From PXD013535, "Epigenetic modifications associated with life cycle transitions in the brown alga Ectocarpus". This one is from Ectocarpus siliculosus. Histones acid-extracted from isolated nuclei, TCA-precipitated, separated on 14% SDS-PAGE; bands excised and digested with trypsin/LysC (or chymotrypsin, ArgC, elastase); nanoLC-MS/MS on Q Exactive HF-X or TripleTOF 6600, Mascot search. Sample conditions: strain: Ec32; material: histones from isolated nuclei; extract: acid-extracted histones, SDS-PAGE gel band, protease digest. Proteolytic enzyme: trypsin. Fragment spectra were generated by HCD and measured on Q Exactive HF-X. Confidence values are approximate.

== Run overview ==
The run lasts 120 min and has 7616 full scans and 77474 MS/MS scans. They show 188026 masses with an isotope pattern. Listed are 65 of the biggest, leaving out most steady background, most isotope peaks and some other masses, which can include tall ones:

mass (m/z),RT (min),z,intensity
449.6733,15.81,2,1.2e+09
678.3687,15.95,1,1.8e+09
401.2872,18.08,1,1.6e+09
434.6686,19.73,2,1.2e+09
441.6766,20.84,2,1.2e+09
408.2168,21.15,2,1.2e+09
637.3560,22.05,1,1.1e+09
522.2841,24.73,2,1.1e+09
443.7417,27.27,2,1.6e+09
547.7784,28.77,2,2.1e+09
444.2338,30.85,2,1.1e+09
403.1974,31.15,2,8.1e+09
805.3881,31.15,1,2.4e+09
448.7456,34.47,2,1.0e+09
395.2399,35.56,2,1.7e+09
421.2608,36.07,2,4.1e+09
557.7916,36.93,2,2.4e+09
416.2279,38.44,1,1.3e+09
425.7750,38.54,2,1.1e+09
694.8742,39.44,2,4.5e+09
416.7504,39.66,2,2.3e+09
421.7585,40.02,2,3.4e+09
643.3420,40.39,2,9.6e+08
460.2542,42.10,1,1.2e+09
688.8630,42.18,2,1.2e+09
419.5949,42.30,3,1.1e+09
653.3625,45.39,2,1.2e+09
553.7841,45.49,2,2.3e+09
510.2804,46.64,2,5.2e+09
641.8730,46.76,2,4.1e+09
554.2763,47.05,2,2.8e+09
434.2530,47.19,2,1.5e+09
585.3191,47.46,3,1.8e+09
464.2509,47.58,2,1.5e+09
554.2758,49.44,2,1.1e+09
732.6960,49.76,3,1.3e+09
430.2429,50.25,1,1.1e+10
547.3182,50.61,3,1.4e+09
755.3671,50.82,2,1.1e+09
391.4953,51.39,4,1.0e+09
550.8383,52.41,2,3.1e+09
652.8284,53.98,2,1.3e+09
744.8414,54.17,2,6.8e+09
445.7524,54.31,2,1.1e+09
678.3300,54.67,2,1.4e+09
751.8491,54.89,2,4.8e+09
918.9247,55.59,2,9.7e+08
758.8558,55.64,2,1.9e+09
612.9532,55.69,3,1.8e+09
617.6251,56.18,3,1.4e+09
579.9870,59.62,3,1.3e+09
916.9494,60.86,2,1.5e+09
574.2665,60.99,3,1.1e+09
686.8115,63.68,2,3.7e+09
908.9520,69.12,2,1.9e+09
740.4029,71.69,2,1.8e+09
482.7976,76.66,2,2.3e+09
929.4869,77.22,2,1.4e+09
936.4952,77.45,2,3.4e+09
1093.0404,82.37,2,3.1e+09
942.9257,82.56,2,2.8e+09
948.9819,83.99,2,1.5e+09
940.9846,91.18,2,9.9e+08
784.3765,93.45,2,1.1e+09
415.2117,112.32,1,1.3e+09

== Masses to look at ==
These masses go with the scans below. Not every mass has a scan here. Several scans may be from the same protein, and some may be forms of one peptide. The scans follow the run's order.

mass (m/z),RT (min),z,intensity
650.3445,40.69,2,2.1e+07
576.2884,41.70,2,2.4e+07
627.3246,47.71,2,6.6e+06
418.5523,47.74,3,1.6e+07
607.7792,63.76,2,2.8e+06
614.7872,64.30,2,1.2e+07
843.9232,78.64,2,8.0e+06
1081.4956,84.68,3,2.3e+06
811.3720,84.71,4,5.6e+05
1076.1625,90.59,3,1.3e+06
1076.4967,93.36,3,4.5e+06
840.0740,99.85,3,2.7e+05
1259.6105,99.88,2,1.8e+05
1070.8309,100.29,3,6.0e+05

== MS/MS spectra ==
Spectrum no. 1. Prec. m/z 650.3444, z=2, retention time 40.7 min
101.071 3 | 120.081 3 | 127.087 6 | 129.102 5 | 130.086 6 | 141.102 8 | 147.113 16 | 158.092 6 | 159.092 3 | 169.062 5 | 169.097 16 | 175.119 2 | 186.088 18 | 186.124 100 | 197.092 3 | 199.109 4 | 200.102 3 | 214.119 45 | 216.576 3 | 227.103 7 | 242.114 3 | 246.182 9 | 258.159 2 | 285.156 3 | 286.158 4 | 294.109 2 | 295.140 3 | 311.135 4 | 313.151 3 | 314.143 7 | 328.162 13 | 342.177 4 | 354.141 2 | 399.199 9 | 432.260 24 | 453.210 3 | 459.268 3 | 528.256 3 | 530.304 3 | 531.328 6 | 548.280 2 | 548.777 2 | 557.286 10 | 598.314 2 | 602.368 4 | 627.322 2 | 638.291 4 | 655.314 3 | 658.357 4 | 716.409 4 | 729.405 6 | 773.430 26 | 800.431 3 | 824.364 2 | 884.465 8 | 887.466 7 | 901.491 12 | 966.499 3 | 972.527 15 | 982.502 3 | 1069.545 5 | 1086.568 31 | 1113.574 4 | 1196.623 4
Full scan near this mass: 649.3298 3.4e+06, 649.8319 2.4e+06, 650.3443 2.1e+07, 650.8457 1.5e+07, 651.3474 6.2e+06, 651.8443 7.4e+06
Explained peaks: imm(Q) 101.07, y1-18 129.10, y1-17 130.09, y1 147.11, NA-28 internal 158.09, imm(W) 159.09, NA internal 186.09, a2 186.12, b2-17 197.09, AQ internal 200.10, b2 214.12, y2 246.18, VNA internal 285.16, b3-17 311.14, b3 328.16, GNAV internal 342.18, b4 399.20, y3 432.26, y4 531.33, y5 602.37, y6 716.41, y7 773.43, y8-17 884.47, y8 901.49, y9 972.53, y10-17 1069.55, y10 1086.57
Matches:
1) NVNAQGNAVWVK	99%
Source protein: Catalase (CAT, D7G1K9)

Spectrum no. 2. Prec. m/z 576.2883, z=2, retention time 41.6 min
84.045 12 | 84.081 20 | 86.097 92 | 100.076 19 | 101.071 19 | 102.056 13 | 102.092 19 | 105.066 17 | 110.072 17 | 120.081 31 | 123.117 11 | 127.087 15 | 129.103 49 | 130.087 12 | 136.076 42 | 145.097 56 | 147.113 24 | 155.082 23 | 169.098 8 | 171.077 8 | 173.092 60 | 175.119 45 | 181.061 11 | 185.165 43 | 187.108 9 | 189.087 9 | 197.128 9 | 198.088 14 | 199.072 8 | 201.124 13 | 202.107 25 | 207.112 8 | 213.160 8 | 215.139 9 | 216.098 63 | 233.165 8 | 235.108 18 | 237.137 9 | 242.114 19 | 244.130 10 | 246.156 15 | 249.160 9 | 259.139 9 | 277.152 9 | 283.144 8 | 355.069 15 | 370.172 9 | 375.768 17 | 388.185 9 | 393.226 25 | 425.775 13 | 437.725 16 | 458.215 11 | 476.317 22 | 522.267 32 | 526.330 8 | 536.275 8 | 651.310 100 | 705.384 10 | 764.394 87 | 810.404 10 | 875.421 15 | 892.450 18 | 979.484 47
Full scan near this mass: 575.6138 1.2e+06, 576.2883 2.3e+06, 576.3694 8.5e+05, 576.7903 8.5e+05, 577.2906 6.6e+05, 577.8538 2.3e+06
Explained peaks: imm(E-18) 84.05, imm(L/I) 86.10, imm(Q) 101.07, imm(E) 102.06, imm(F) 120.08, a2 145.10, b2-18 155.08, TS-18 internal 171.08, b2 173.09, y1 175.12, TS internal 189.09, SQ-18 internal 198.09, SQ internal 216.10, b3-18 242.11, y2 246.16, b4-18 370.17, b4 388.19, y3 393.23, y7-18(2+) 437.73, y4 522.27, y5 651.31, y6 764.39, y7-17 875.42, y7 892.45, y8 979.48
Matches:
1) ATSQIEEFAR	99%
Source protein: Catalase (CAT, D7G1K9)

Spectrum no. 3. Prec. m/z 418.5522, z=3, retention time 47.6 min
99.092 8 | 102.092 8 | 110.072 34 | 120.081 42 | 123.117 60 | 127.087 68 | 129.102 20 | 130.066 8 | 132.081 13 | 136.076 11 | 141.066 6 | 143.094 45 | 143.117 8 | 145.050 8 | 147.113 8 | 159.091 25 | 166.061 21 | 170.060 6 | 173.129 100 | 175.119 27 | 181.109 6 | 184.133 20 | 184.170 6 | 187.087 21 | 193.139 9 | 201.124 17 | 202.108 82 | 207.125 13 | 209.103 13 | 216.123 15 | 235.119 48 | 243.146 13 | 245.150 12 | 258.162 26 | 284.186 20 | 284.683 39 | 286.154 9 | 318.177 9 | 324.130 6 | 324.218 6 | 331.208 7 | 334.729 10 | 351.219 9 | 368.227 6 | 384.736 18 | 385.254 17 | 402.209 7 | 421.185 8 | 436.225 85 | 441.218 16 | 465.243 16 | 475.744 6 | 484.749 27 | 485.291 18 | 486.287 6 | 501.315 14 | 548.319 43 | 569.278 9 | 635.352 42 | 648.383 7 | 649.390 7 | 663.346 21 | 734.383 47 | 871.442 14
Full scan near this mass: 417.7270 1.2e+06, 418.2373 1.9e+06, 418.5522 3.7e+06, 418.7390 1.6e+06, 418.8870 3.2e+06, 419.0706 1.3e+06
Explained peaks: imm(H) 110.07, imm(Y) 136.08, imm(W) 159.09, y1 175.12, a2 258.16, b2 286.15, HAD internal 324.13, y3-17 368.23, y3 385.25, PHAD internal 421.19, y7(2+) 436.23, y8-18(2+) 475.74, y8(2+) 484.75, y4 548.32, y9-17(2+) 569.28, y5 663.35, y6 734.38, y7 871.44
Matches:
1) VWPHADYPLR	99%
Source protein: Catalase (CAT, D7G1K9)

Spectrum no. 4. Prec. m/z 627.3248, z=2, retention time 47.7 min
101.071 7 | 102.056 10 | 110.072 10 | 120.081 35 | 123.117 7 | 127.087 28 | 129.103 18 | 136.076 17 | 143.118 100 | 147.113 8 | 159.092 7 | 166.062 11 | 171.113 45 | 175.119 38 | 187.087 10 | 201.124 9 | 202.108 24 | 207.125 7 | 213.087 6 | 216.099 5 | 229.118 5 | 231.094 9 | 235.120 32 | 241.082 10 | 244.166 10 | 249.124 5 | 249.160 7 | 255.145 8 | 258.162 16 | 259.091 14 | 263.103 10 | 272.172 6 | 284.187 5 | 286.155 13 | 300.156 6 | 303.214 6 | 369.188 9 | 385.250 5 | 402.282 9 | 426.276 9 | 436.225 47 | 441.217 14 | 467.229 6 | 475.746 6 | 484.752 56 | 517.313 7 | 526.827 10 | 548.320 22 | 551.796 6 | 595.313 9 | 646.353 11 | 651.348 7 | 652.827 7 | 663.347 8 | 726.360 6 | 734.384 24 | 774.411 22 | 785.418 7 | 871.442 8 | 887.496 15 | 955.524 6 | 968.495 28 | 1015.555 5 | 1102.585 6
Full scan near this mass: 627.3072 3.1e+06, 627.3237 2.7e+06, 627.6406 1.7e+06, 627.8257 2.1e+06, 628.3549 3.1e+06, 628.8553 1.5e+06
The same neutral mass as scan 3, in a different charge state and at about the same time. The peaks in common include scan 3's b2, y1, y4, y5, y6, y7, y7(2+) and y8(2+).
Explained peaks: imm(H) 110.07, imm(Y) 136.08, imm(W) 159.09, y1 175.12, a2 258.16, b2 286.16, y7(2+) 436.23, y8-18(2+) 475.75, y8(2+) 484.75, y4 548.32, y5 663.35, y6 734.38, y7 871.44, y8 968.50
Matches:
1) VWPHADYPLR	98%
Source protein: Catalase (CAT, D7G1K9)

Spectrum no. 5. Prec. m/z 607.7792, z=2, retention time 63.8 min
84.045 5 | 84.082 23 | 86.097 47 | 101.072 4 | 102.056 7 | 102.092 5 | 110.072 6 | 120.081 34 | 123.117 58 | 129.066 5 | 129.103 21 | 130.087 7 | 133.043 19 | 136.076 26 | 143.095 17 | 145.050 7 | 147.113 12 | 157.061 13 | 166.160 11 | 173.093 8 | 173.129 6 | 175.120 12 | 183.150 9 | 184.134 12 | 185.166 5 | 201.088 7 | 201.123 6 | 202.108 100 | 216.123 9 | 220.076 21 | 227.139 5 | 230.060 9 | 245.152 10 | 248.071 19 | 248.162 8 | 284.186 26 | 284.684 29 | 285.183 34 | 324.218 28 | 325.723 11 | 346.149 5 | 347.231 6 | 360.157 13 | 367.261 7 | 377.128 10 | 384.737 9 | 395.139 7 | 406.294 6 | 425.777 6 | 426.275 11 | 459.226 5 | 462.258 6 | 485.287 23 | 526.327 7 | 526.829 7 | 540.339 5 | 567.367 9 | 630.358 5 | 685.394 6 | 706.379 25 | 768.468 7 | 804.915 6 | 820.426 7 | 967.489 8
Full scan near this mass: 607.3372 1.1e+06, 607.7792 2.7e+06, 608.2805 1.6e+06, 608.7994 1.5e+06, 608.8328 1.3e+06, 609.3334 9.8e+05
Explained peaks: imm(K-17) 84.08, imm(F) 120.08, y1-18 129.10, y1-17 130.09, a1 133.04, y1 147.11, a2 220.08, b2-18 230.06, b2 248.07, y2 248.16, y3 347.23, PFD internal 360.16, b3-18 377.13, b3 395.14, PFDV internal 459.23, y4 462.26, y6 706.38, y7 820.43, y8 967.49
Matches:
1) C[+57.0215]SFNPFDVTK	99%
Source protein: Catalase (CAT, D7G1K9)

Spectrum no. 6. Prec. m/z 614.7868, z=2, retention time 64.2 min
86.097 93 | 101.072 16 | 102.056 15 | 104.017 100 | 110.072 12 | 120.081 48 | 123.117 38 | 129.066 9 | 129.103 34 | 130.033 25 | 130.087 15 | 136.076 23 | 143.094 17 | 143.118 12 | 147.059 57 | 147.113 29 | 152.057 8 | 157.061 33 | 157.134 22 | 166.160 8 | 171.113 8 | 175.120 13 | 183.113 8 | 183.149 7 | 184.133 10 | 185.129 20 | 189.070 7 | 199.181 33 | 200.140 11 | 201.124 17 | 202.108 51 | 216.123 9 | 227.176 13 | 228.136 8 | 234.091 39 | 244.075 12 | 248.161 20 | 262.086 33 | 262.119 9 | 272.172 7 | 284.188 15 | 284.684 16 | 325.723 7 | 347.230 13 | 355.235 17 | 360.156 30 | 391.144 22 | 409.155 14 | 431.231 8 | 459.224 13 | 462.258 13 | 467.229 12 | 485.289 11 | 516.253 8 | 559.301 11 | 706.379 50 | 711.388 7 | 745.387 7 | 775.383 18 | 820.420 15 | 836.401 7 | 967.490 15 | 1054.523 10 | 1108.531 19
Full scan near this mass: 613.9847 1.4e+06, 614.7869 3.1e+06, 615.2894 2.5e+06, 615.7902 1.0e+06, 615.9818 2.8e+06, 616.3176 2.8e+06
Against scan 5, this peptide measures about 14.02 Da heavier. Shared peaks include scan 5's y1, y2, y3, y4, y6, y7 and y8. Moved by the same mass: scan 5's b2 to 262.09, b3 to 409.16.
Explained peaks: imm(F) 120.08, y1-18 129.10, y1-17 130.09, a1 147.06, y1 147.11, a2 234.09, b2-18 244.08, y2 248.16, b2 262.09, y3 347.23, PFD internal 360.16, b3-18 391.14, b3 409.16, PFDV internal 459.22, y4 462.26, y6 706.38, y7 820.42, y8 967.49, y9 1054.52
Matches:
1) C[+71.0371]SFNPFDVTK	90%
Source protein: Catalase (CAT, D7G1K9)

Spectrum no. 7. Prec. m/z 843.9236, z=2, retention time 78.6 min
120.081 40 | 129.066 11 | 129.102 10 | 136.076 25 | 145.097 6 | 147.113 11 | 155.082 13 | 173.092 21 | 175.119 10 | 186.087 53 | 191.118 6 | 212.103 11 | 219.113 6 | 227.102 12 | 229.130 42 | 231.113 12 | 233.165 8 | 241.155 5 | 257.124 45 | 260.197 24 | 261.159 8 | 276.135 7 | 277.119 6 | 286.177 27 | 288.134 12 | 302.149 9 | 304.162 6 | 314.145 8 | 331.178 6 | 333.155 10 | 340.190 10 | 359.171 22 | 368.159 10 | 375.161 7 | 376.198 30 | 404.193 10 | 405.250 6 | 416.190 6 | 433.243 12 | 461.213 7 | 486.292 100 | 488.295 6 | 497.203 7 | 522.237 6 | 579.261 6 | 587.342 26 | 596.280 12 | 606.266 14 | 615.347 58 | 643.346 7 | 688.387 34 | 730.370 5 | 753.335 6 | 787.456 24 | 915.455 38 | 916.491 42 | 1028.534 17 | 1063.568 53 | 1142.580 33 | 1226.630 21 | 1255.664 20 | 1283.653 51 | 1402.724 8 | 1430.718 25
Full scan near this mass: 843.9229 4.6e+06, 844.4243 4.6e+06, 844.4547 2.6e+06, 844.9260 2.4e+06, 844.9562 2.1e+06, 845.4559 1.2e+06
Explained peaks: imm(F) 120.08, b2 129.07, y1-18 129.10, imm(Y) 136.08, y1 147.11, b3 186.09, AF-28 internal 191.12, AF internal 219.11, PE internal 227.10, a4 229.13, b4 257.12, y2 260.20, GAF internal 276.14, FE internal 277.12, GAFG internal 333.16, FGY internal 368.16, a5 376.20, b5 404.19, b6 461.21, y4 486.29, GYFE internal 497.20, y5 587.34, b7-18 606.27, y6 688.39, b8-18 753.34, y7 787.46, y8 916.49, y9 1063.57, y10 1226.63, y11 1283.65, y12 1430.72
Matches:
1) GAGAFGYFEVTTPELK	99%
Source protein: Catalase (CAT, D7G1K9)
Probably mixed in: TALFLNLANDPTIER, 2+, precursor 844.45. Ions: b2 173.09, y1 175.12, b3 286.18, y2 304.16, b4 433.24, y5 615.35, y6 730.37, y8 915.46, y9 1028.53, y10 1142.58, y11 1255.66, y12 1402.72

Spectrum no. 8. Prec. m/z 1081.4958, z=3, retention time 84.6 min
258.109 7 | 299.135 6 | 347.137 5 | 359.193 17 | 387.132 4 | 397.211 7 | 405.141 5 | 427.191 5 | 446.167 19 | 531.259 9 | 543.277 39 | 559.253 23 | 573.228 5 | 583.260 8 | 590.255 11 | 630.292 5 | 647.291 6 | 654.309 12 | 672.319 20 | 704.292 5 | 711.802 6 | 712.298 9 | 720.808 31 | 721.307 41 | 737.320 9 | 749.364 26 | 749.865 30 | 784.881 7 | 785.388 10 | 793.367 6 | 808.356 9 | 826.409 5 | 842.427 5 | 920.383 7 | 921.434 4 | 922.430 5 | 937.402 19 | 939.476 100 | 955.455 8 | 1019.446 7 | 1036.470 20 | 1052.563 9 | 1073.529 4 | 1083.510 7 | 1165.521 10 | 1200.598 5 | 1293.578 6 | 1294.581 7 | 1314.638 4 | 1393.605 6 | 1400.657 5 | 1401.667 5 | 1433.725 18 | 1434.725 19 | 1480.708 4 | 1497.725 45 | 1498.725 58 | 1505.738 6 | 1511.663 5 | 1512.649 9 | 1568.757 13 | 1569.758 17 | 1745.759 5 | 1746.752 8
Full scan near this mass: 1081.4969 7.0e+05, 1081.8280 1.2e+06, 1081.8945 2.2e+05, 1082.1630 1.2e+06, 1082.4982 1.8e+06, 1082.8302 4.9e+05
Explained peaks: EQ internal 258.11, PSN internal 299.14, QM[+15.9949]A internal 347.14, y3 359.19, EQM[+15.9949]-18 internal 387.13, EQM[+15.9949] internal 405.14, b4 427.19, PSNM[+15.9949] internal 446.17, y5 543.28, PSNM[+15.9949]I internal 559.25, b5-17 573.23, b5 590.26, y6-18 654.31, y6 672.32, b6 737.32, y14(2+) 749.36, y14(2+) M+1 749.87, y15(2+) 784.88, y15(2+) M+1 785.39, b7 808.36, y8 842.43, b8-17 920.38, b8 937.40, y9 939.48, b9-17 1019.45, b9 1036.47, y10 1052.56, b10 1165.52, b11 1293.58, b11 M+1 1294.58, y13 1400.66, y13 M+1 1401.67, y14-64 1433.73, y14-64 M+1 1434.73, y14-17 1480.71, y14 1497.73, y14 M+1 1498.73, b13 1511.66, y15 1568.76, y15 M+1 1569.76, b15 1745.76, b15 M+1 1746.75
Matches:
1) NPTNYFAEVEQM[+15.9949]AYAPSNM[+15.9949]IPGIEPSPDK	99%
Source protein: Catalase (CAT, D7G1K9)

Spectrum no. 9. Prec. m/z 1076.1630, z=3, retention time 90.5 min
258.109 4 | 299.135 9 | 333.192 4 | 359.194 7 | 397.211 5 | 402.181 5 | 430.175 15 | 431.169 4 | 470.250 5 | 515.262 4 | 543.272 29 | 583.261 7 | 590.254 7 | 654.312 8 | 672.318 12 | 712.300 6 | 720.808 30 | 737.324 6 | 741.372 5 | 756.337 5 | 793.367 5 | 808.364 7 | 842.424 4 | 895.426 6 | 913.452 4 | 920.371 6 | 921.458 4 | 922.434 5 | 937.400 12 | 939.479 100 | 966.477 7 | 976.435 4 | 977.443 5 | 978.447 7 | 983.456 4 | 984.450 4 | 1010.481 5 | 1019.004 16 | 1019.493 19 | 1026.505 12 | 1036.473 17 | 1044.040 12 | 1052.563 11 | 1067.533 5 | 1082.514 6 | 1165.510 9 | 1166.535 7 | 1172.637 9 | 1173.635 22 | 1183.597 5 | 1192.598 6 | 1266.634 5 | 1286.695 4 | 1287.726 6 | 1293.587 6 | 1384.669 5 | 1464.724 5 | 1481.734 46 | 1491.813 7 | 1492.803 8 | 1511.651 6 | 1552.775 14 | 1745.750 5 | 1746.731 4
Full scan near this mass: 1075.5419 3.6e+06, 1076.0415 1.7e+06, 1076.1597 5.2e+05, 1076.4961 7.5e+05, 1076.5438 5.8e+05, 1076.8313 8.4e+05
Relative to scan 8, this peptide measures about 16.00 Da lighter. Shared peaks include scan 8's b13, b15, y3, y5, y6, y8, y9 and y10. Shifted by that mass, divided by the ion's charge: that scan's y13 to 1384.67, y14 to 1481.73, y14(2+) to 741.37, y15 to 1552.78.
Explained peaks: EQ internal 258.11, PSN internal 299.14, y3 359.19, PGIE internal 397.21, PSNM internal 430.18, y9(2+) 470.25, y5 543.27, b5 590.25, y6-18 654.31, y6 672.32, b6 737.32, y14(2+) 741.37, b7 808.36, y8 842.42, b8-17 920.37, y9-18 921.46, y9-17 922.43, b8 937.40, y9 939.48, b9 1036.47, y10 1052.56, b10 1165.51, y11 1183.60, b11 1293.59, y13 1384.67, y14-17 1464.72, y14 1481.73, b13 1511.65, y15 1552.78, b15 1745.75
Matches:
1) NPTNYFAEVEQM[+15.9949]AYAPSNMIPGIEPSPDK	98%
Source protein: Catalase (CAT, D7G1K9)

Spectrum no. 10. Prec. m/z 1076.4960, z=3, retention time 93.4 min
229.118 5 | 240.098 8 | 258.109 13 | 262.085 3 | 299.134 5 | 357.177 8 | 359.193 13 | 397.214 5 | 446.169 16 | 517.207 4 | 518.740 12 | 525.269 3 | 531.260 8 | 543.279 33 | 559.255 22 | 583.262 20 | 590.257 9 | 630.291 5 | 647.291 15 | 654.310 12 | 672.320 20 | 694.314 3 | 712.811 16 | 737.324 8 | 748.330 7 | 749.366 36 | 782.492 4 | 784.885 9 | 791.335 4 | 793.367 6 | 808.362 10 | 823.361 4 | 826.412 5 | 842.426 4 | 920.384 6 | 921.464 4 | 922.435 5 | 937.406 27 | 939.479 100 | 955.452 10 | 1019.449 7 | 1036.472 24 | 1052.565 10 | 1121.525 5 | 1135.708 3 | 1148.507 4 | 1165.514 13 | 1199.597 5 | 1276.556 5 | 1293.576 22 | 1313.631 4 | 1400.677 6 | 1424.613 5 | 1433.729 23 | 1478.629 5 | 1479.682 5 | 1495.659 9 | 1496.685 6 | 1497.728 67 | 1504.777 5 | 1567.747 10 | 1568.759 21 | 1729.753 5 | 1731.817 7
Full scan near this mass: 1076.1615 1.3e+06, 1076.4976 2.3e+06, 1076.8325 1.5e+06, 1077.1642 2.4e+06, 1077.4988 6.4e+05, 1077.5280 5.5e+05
Explained peaks: EV internal 229.12, EQ-18 internal 240.10, EQ internal 258.11, NM[+15.9949] internal 262.09, PSN internal 299.13, VEQ internal 357.18, y3 359.19, PSNM[+15.9949] internal 446.17, y5-18 525.27, y5 543.28, PSNM[+15.9949]I internal 559.26, b5 590.26, y6-18 654.31, y6 672.32, PTNYFA internal 694.31, b6 737.32, y14(2+) 749.37, y15(2+) 784.89, b7-17 791.34, b7 808.36, y8 842.43, b8-17 920.38, y9-18 921.46, b8 937.41, y9 939.48, b9-17 1019.45, b9 1036.47, y10 1052.57, b10 1165.51, y11 1199.60, b11-17 1276.56, b11 1293.58, y12 1313.63, y13 1400.68, b12 1424.61, y14-64 1433.73, b13-17 1478.63, b13 1495.66, y14 1497.73, y15 1568.76, b15 1729.75, y16 1731.82
Matches:
1) NPTNYFAEVEQMAYAPSNM[+15.9949]IPGIEPSPDK picked at isotope +1	98%
Source protein: Catalase (CAT, D7G1K9)

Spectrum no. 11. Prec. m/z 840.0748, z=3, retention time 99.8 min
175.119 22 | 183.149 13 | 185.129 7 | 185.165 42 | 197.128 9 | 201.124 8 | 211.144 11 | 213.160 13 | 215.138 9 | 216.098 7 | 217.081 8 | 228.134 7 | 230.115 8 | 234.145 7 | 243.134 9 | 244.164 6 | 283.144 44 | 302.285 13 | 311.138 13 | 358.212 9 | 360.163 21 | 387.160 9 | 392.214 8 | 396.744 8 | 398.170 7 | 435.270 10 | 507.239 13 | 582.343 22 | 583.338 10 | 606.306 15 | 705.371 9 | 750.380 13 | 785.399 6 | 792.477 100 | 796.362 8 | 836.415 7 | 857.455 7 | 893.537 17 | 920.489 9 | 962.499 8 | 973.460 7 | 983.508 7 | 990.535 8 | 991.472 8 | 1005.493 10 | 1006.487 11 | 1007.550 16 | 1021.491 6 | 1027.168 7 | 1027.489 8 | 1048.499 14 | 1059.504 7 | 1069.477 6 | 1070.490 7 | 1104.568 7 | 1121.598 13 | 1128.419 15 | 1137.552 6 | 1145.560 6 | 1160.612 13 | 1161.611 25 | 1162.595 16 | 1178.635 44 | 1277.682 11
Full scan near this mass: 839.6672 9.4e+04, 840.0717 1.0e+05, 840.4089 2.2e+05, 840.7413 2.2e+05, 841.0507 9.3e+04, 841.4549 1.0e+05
Explained peaks: y1 175.12, PI-28 internal 183.15, LV-28 internal 185.17, PI internal 211.14, LV internal 213.16, NT internal 216.10, SE internal 217.08, a2 283.14, b2 311.14, PIF internal 358.21, GNNT internal 387.16, y6(2+) 396.74, b3 398.17, y3 435.27, y4 582.34, y6 792.48, y7 893.54, y8-17 990.54, y8 1007.55, y9-17 1104.57, y9 1121.60, b9 1128.42, y10-18 1160.61, y10-17 1161.61, y10 1178.64, y11 1277.68
Matches:
1) FYSEEGNWDLVGNNTPIFFIR	60%
2) FYTEDGNWDLVGNNTPIFFIR	40%
More than one peptide fits the precursor and some of the fragments.
Source protein: Catalase (CAT, D7G1K9), if the peptide is right

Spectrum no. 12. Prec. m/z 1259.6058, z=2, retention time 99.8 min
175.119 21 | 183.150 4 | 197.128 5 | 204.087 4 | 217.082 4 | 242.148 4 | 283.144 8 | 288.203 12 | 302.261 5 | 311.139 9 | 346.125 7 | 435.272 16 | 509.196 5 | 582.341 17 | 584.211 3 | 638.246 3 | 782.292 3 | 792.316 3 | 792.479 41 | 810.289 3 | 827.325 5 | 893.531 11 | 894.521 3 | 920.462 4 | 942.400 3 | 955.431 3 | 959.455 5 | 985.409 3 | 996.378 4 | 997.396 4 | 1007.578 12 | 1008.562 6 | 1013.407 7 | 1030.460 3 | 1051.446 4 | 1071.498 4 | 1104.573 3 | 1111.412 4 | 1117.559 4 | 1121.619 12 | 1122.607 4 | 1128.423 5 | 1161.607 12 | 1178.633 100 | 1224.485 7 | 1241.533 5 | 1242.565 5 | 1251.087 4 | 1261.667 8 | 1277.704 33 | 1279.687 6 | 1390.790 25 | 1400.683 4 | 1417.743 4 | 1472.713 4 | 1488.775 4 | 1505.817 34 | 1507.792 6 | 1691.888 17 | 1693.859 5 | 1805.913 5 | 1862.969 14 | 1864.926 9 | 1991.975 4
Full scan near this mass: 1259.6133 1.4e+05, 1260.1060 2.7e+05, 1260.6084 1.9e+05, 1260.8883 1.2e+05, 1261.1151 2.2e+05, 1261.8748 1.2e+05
Explained peaks: y1 175.12, SE internal 217.08, a2 283.14, y2 288.20, b2 311.14, SEE internal 346.13, y3 435.27, b4-18 509.20, y4 582.34, b5-18 638.25, y6 792.48, b7-17 810.29, b7 827.33, y7 893.53, a8 985.41, b8-17 996.38, y8 1007.58, b8 1013.41, y9-17 1104.57, b9-17 1111.41, y9 1121.62, b9 1128.42, y10-17 1161.61, y10 1178.63, b10-17 1224.49, b10 1241.53, parent-17(2+) 1251.09, y11 1277.70, y12 1390.79, y13-17 1488.78, y13 1505.82, y14 1691.89, y15 1805.91, y16 1862.97, y17 1991.98
Matches:
1) FYSEEGNWDLVGNNTPIFFIR	80%
2) FYTEDGNWDLVGNNTPIFFIR	15%
More than one peptide fits the precursor and some of the fragments.
Source protein: Catalase (CAT, D7G1K9), if the peptide is right

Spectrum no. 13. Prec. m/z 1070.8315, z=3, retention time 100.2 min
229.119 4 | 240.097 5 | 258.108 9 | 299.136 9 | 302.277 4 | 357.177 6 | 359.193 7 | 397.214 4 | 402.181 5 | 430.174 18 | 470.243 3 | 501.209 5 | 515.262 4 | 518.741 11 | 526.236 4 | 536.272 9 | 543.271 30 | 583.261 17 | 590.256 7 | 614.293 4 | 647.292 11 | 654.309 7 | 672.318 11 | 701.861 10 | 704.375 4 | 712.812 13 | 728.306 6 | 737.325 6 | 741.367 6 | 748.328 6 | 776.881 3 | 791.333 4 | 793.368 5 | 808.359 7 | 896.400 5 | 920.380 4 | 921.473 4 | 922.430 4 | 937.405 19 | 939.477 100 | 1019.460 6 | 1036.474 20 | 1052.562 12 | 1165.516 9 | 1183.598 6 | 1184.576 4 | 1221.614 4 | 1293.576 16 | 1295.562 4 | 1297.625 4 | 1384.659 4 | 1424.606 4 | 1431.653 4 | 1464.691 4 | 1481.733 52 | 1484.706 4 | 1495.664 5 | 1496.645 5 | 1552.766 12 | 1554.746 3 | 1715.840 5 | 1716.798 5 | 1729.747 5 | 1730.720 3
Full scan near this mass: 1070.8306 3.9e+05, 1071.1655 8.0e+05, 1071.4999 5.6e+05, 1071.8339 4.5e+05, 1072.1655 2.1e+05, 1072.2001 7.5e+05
Relative to scan 9, the neutral mass is about 15.99 Da lighter. The peaks in common include that scan's y9, y9(2+), y10, y11, y13, y14, y14(2+) and y15. Moved by the same mass: that scan's b13 to 1495.66, b15 to 1729.75.
Explained peaks: EV internal 229.12, EQ-18 internal 240.10, EQ internal 258.11, PSN internal 299.14, VEQ internal 357.18, y3 359.19, PSNM internal 430.17, y9(2+) 470.24, y5 543.27, b5 590.26, y6-18 654.31, y6 672.32, b6 737.33, y14(2+) 741.37, y15(2+) 776.88, b7-17 791.33, b7 808.36, b8-17 920.38, y9-18 921.47, b8 937.41, y9 939.48, b9 1036.47, y10 1052.56, b10 1165.52, y11 1183.60, b11 1293.58, y13 1384.66, b12 1424.61, y14-17 1464.69, y14 1481.73, b13 1495.66, y15 1552.77, y16 1715.84, b15 1729.75
Matches:
1) NPTNYFAEVEQMAYAPSNMIPGIEPSPDK	95%
Source protein: Catalase (CAT, D7G1K9)

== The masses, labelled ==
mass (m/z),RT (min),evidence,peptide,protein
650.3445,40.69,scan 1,NVNAQGNAVWVK,CAT
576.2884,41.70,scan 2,ATSQIEEFAR,CAT
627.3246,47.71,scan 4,VWPHADYPLR,CAT
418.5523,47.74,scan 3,VWPHADYPLR,CAT
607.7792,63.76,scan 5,C[+57.0215]SFNPFDVTK,CAT
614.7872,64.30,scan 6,C[+71.0371]SFNPFDVTK,CAT
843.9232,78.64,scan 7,GAGAFGYFEVTTPELK,CAT
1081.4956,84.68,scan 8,NPTNYFAEVEQM[+15.9949]AYAPSNM[+15.9949]IPGIEPSPDK,CAT
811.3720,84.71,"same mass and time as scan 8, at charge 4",NPTNYFAEVEQM[+15.9949]AYAPSNM[+15.9949]IPGIEPSPDK,CAT
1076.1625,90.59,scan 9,NPTNYFAEVEQM[+15.9949]AYAPSNMIPGIEPSPDK,CAT
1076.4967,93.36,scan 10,NPTNYFAEVEQMAYAPSNM[+15.9949]IPGIEPSPDK picked at isotope +1,CAT
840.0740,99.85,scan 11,FYSEEGNWDLVGNNTPIFFIR (uncertain),"CAT, if the peptide is right"
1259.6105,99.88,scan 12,FYSEEGNWDLVGNNTPIFFIR (uncertain),"CAT, if the peptide is right"
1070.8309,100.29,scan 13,NPTNYFAEVEQMAYAPSNMIPGIEPSPDK,CAT

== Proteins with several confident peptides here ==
- Scans 1, 2, 3, 4, 5, 6, 7, 8, 9, 10 and 13: 6 peptides of Catalase (CAT, D7G1K9). These scans cover residues 6-15, 74-89, 219-230, 289-308 and 318-346 of its 538 residues. Scans 11 and 12 may belong here too.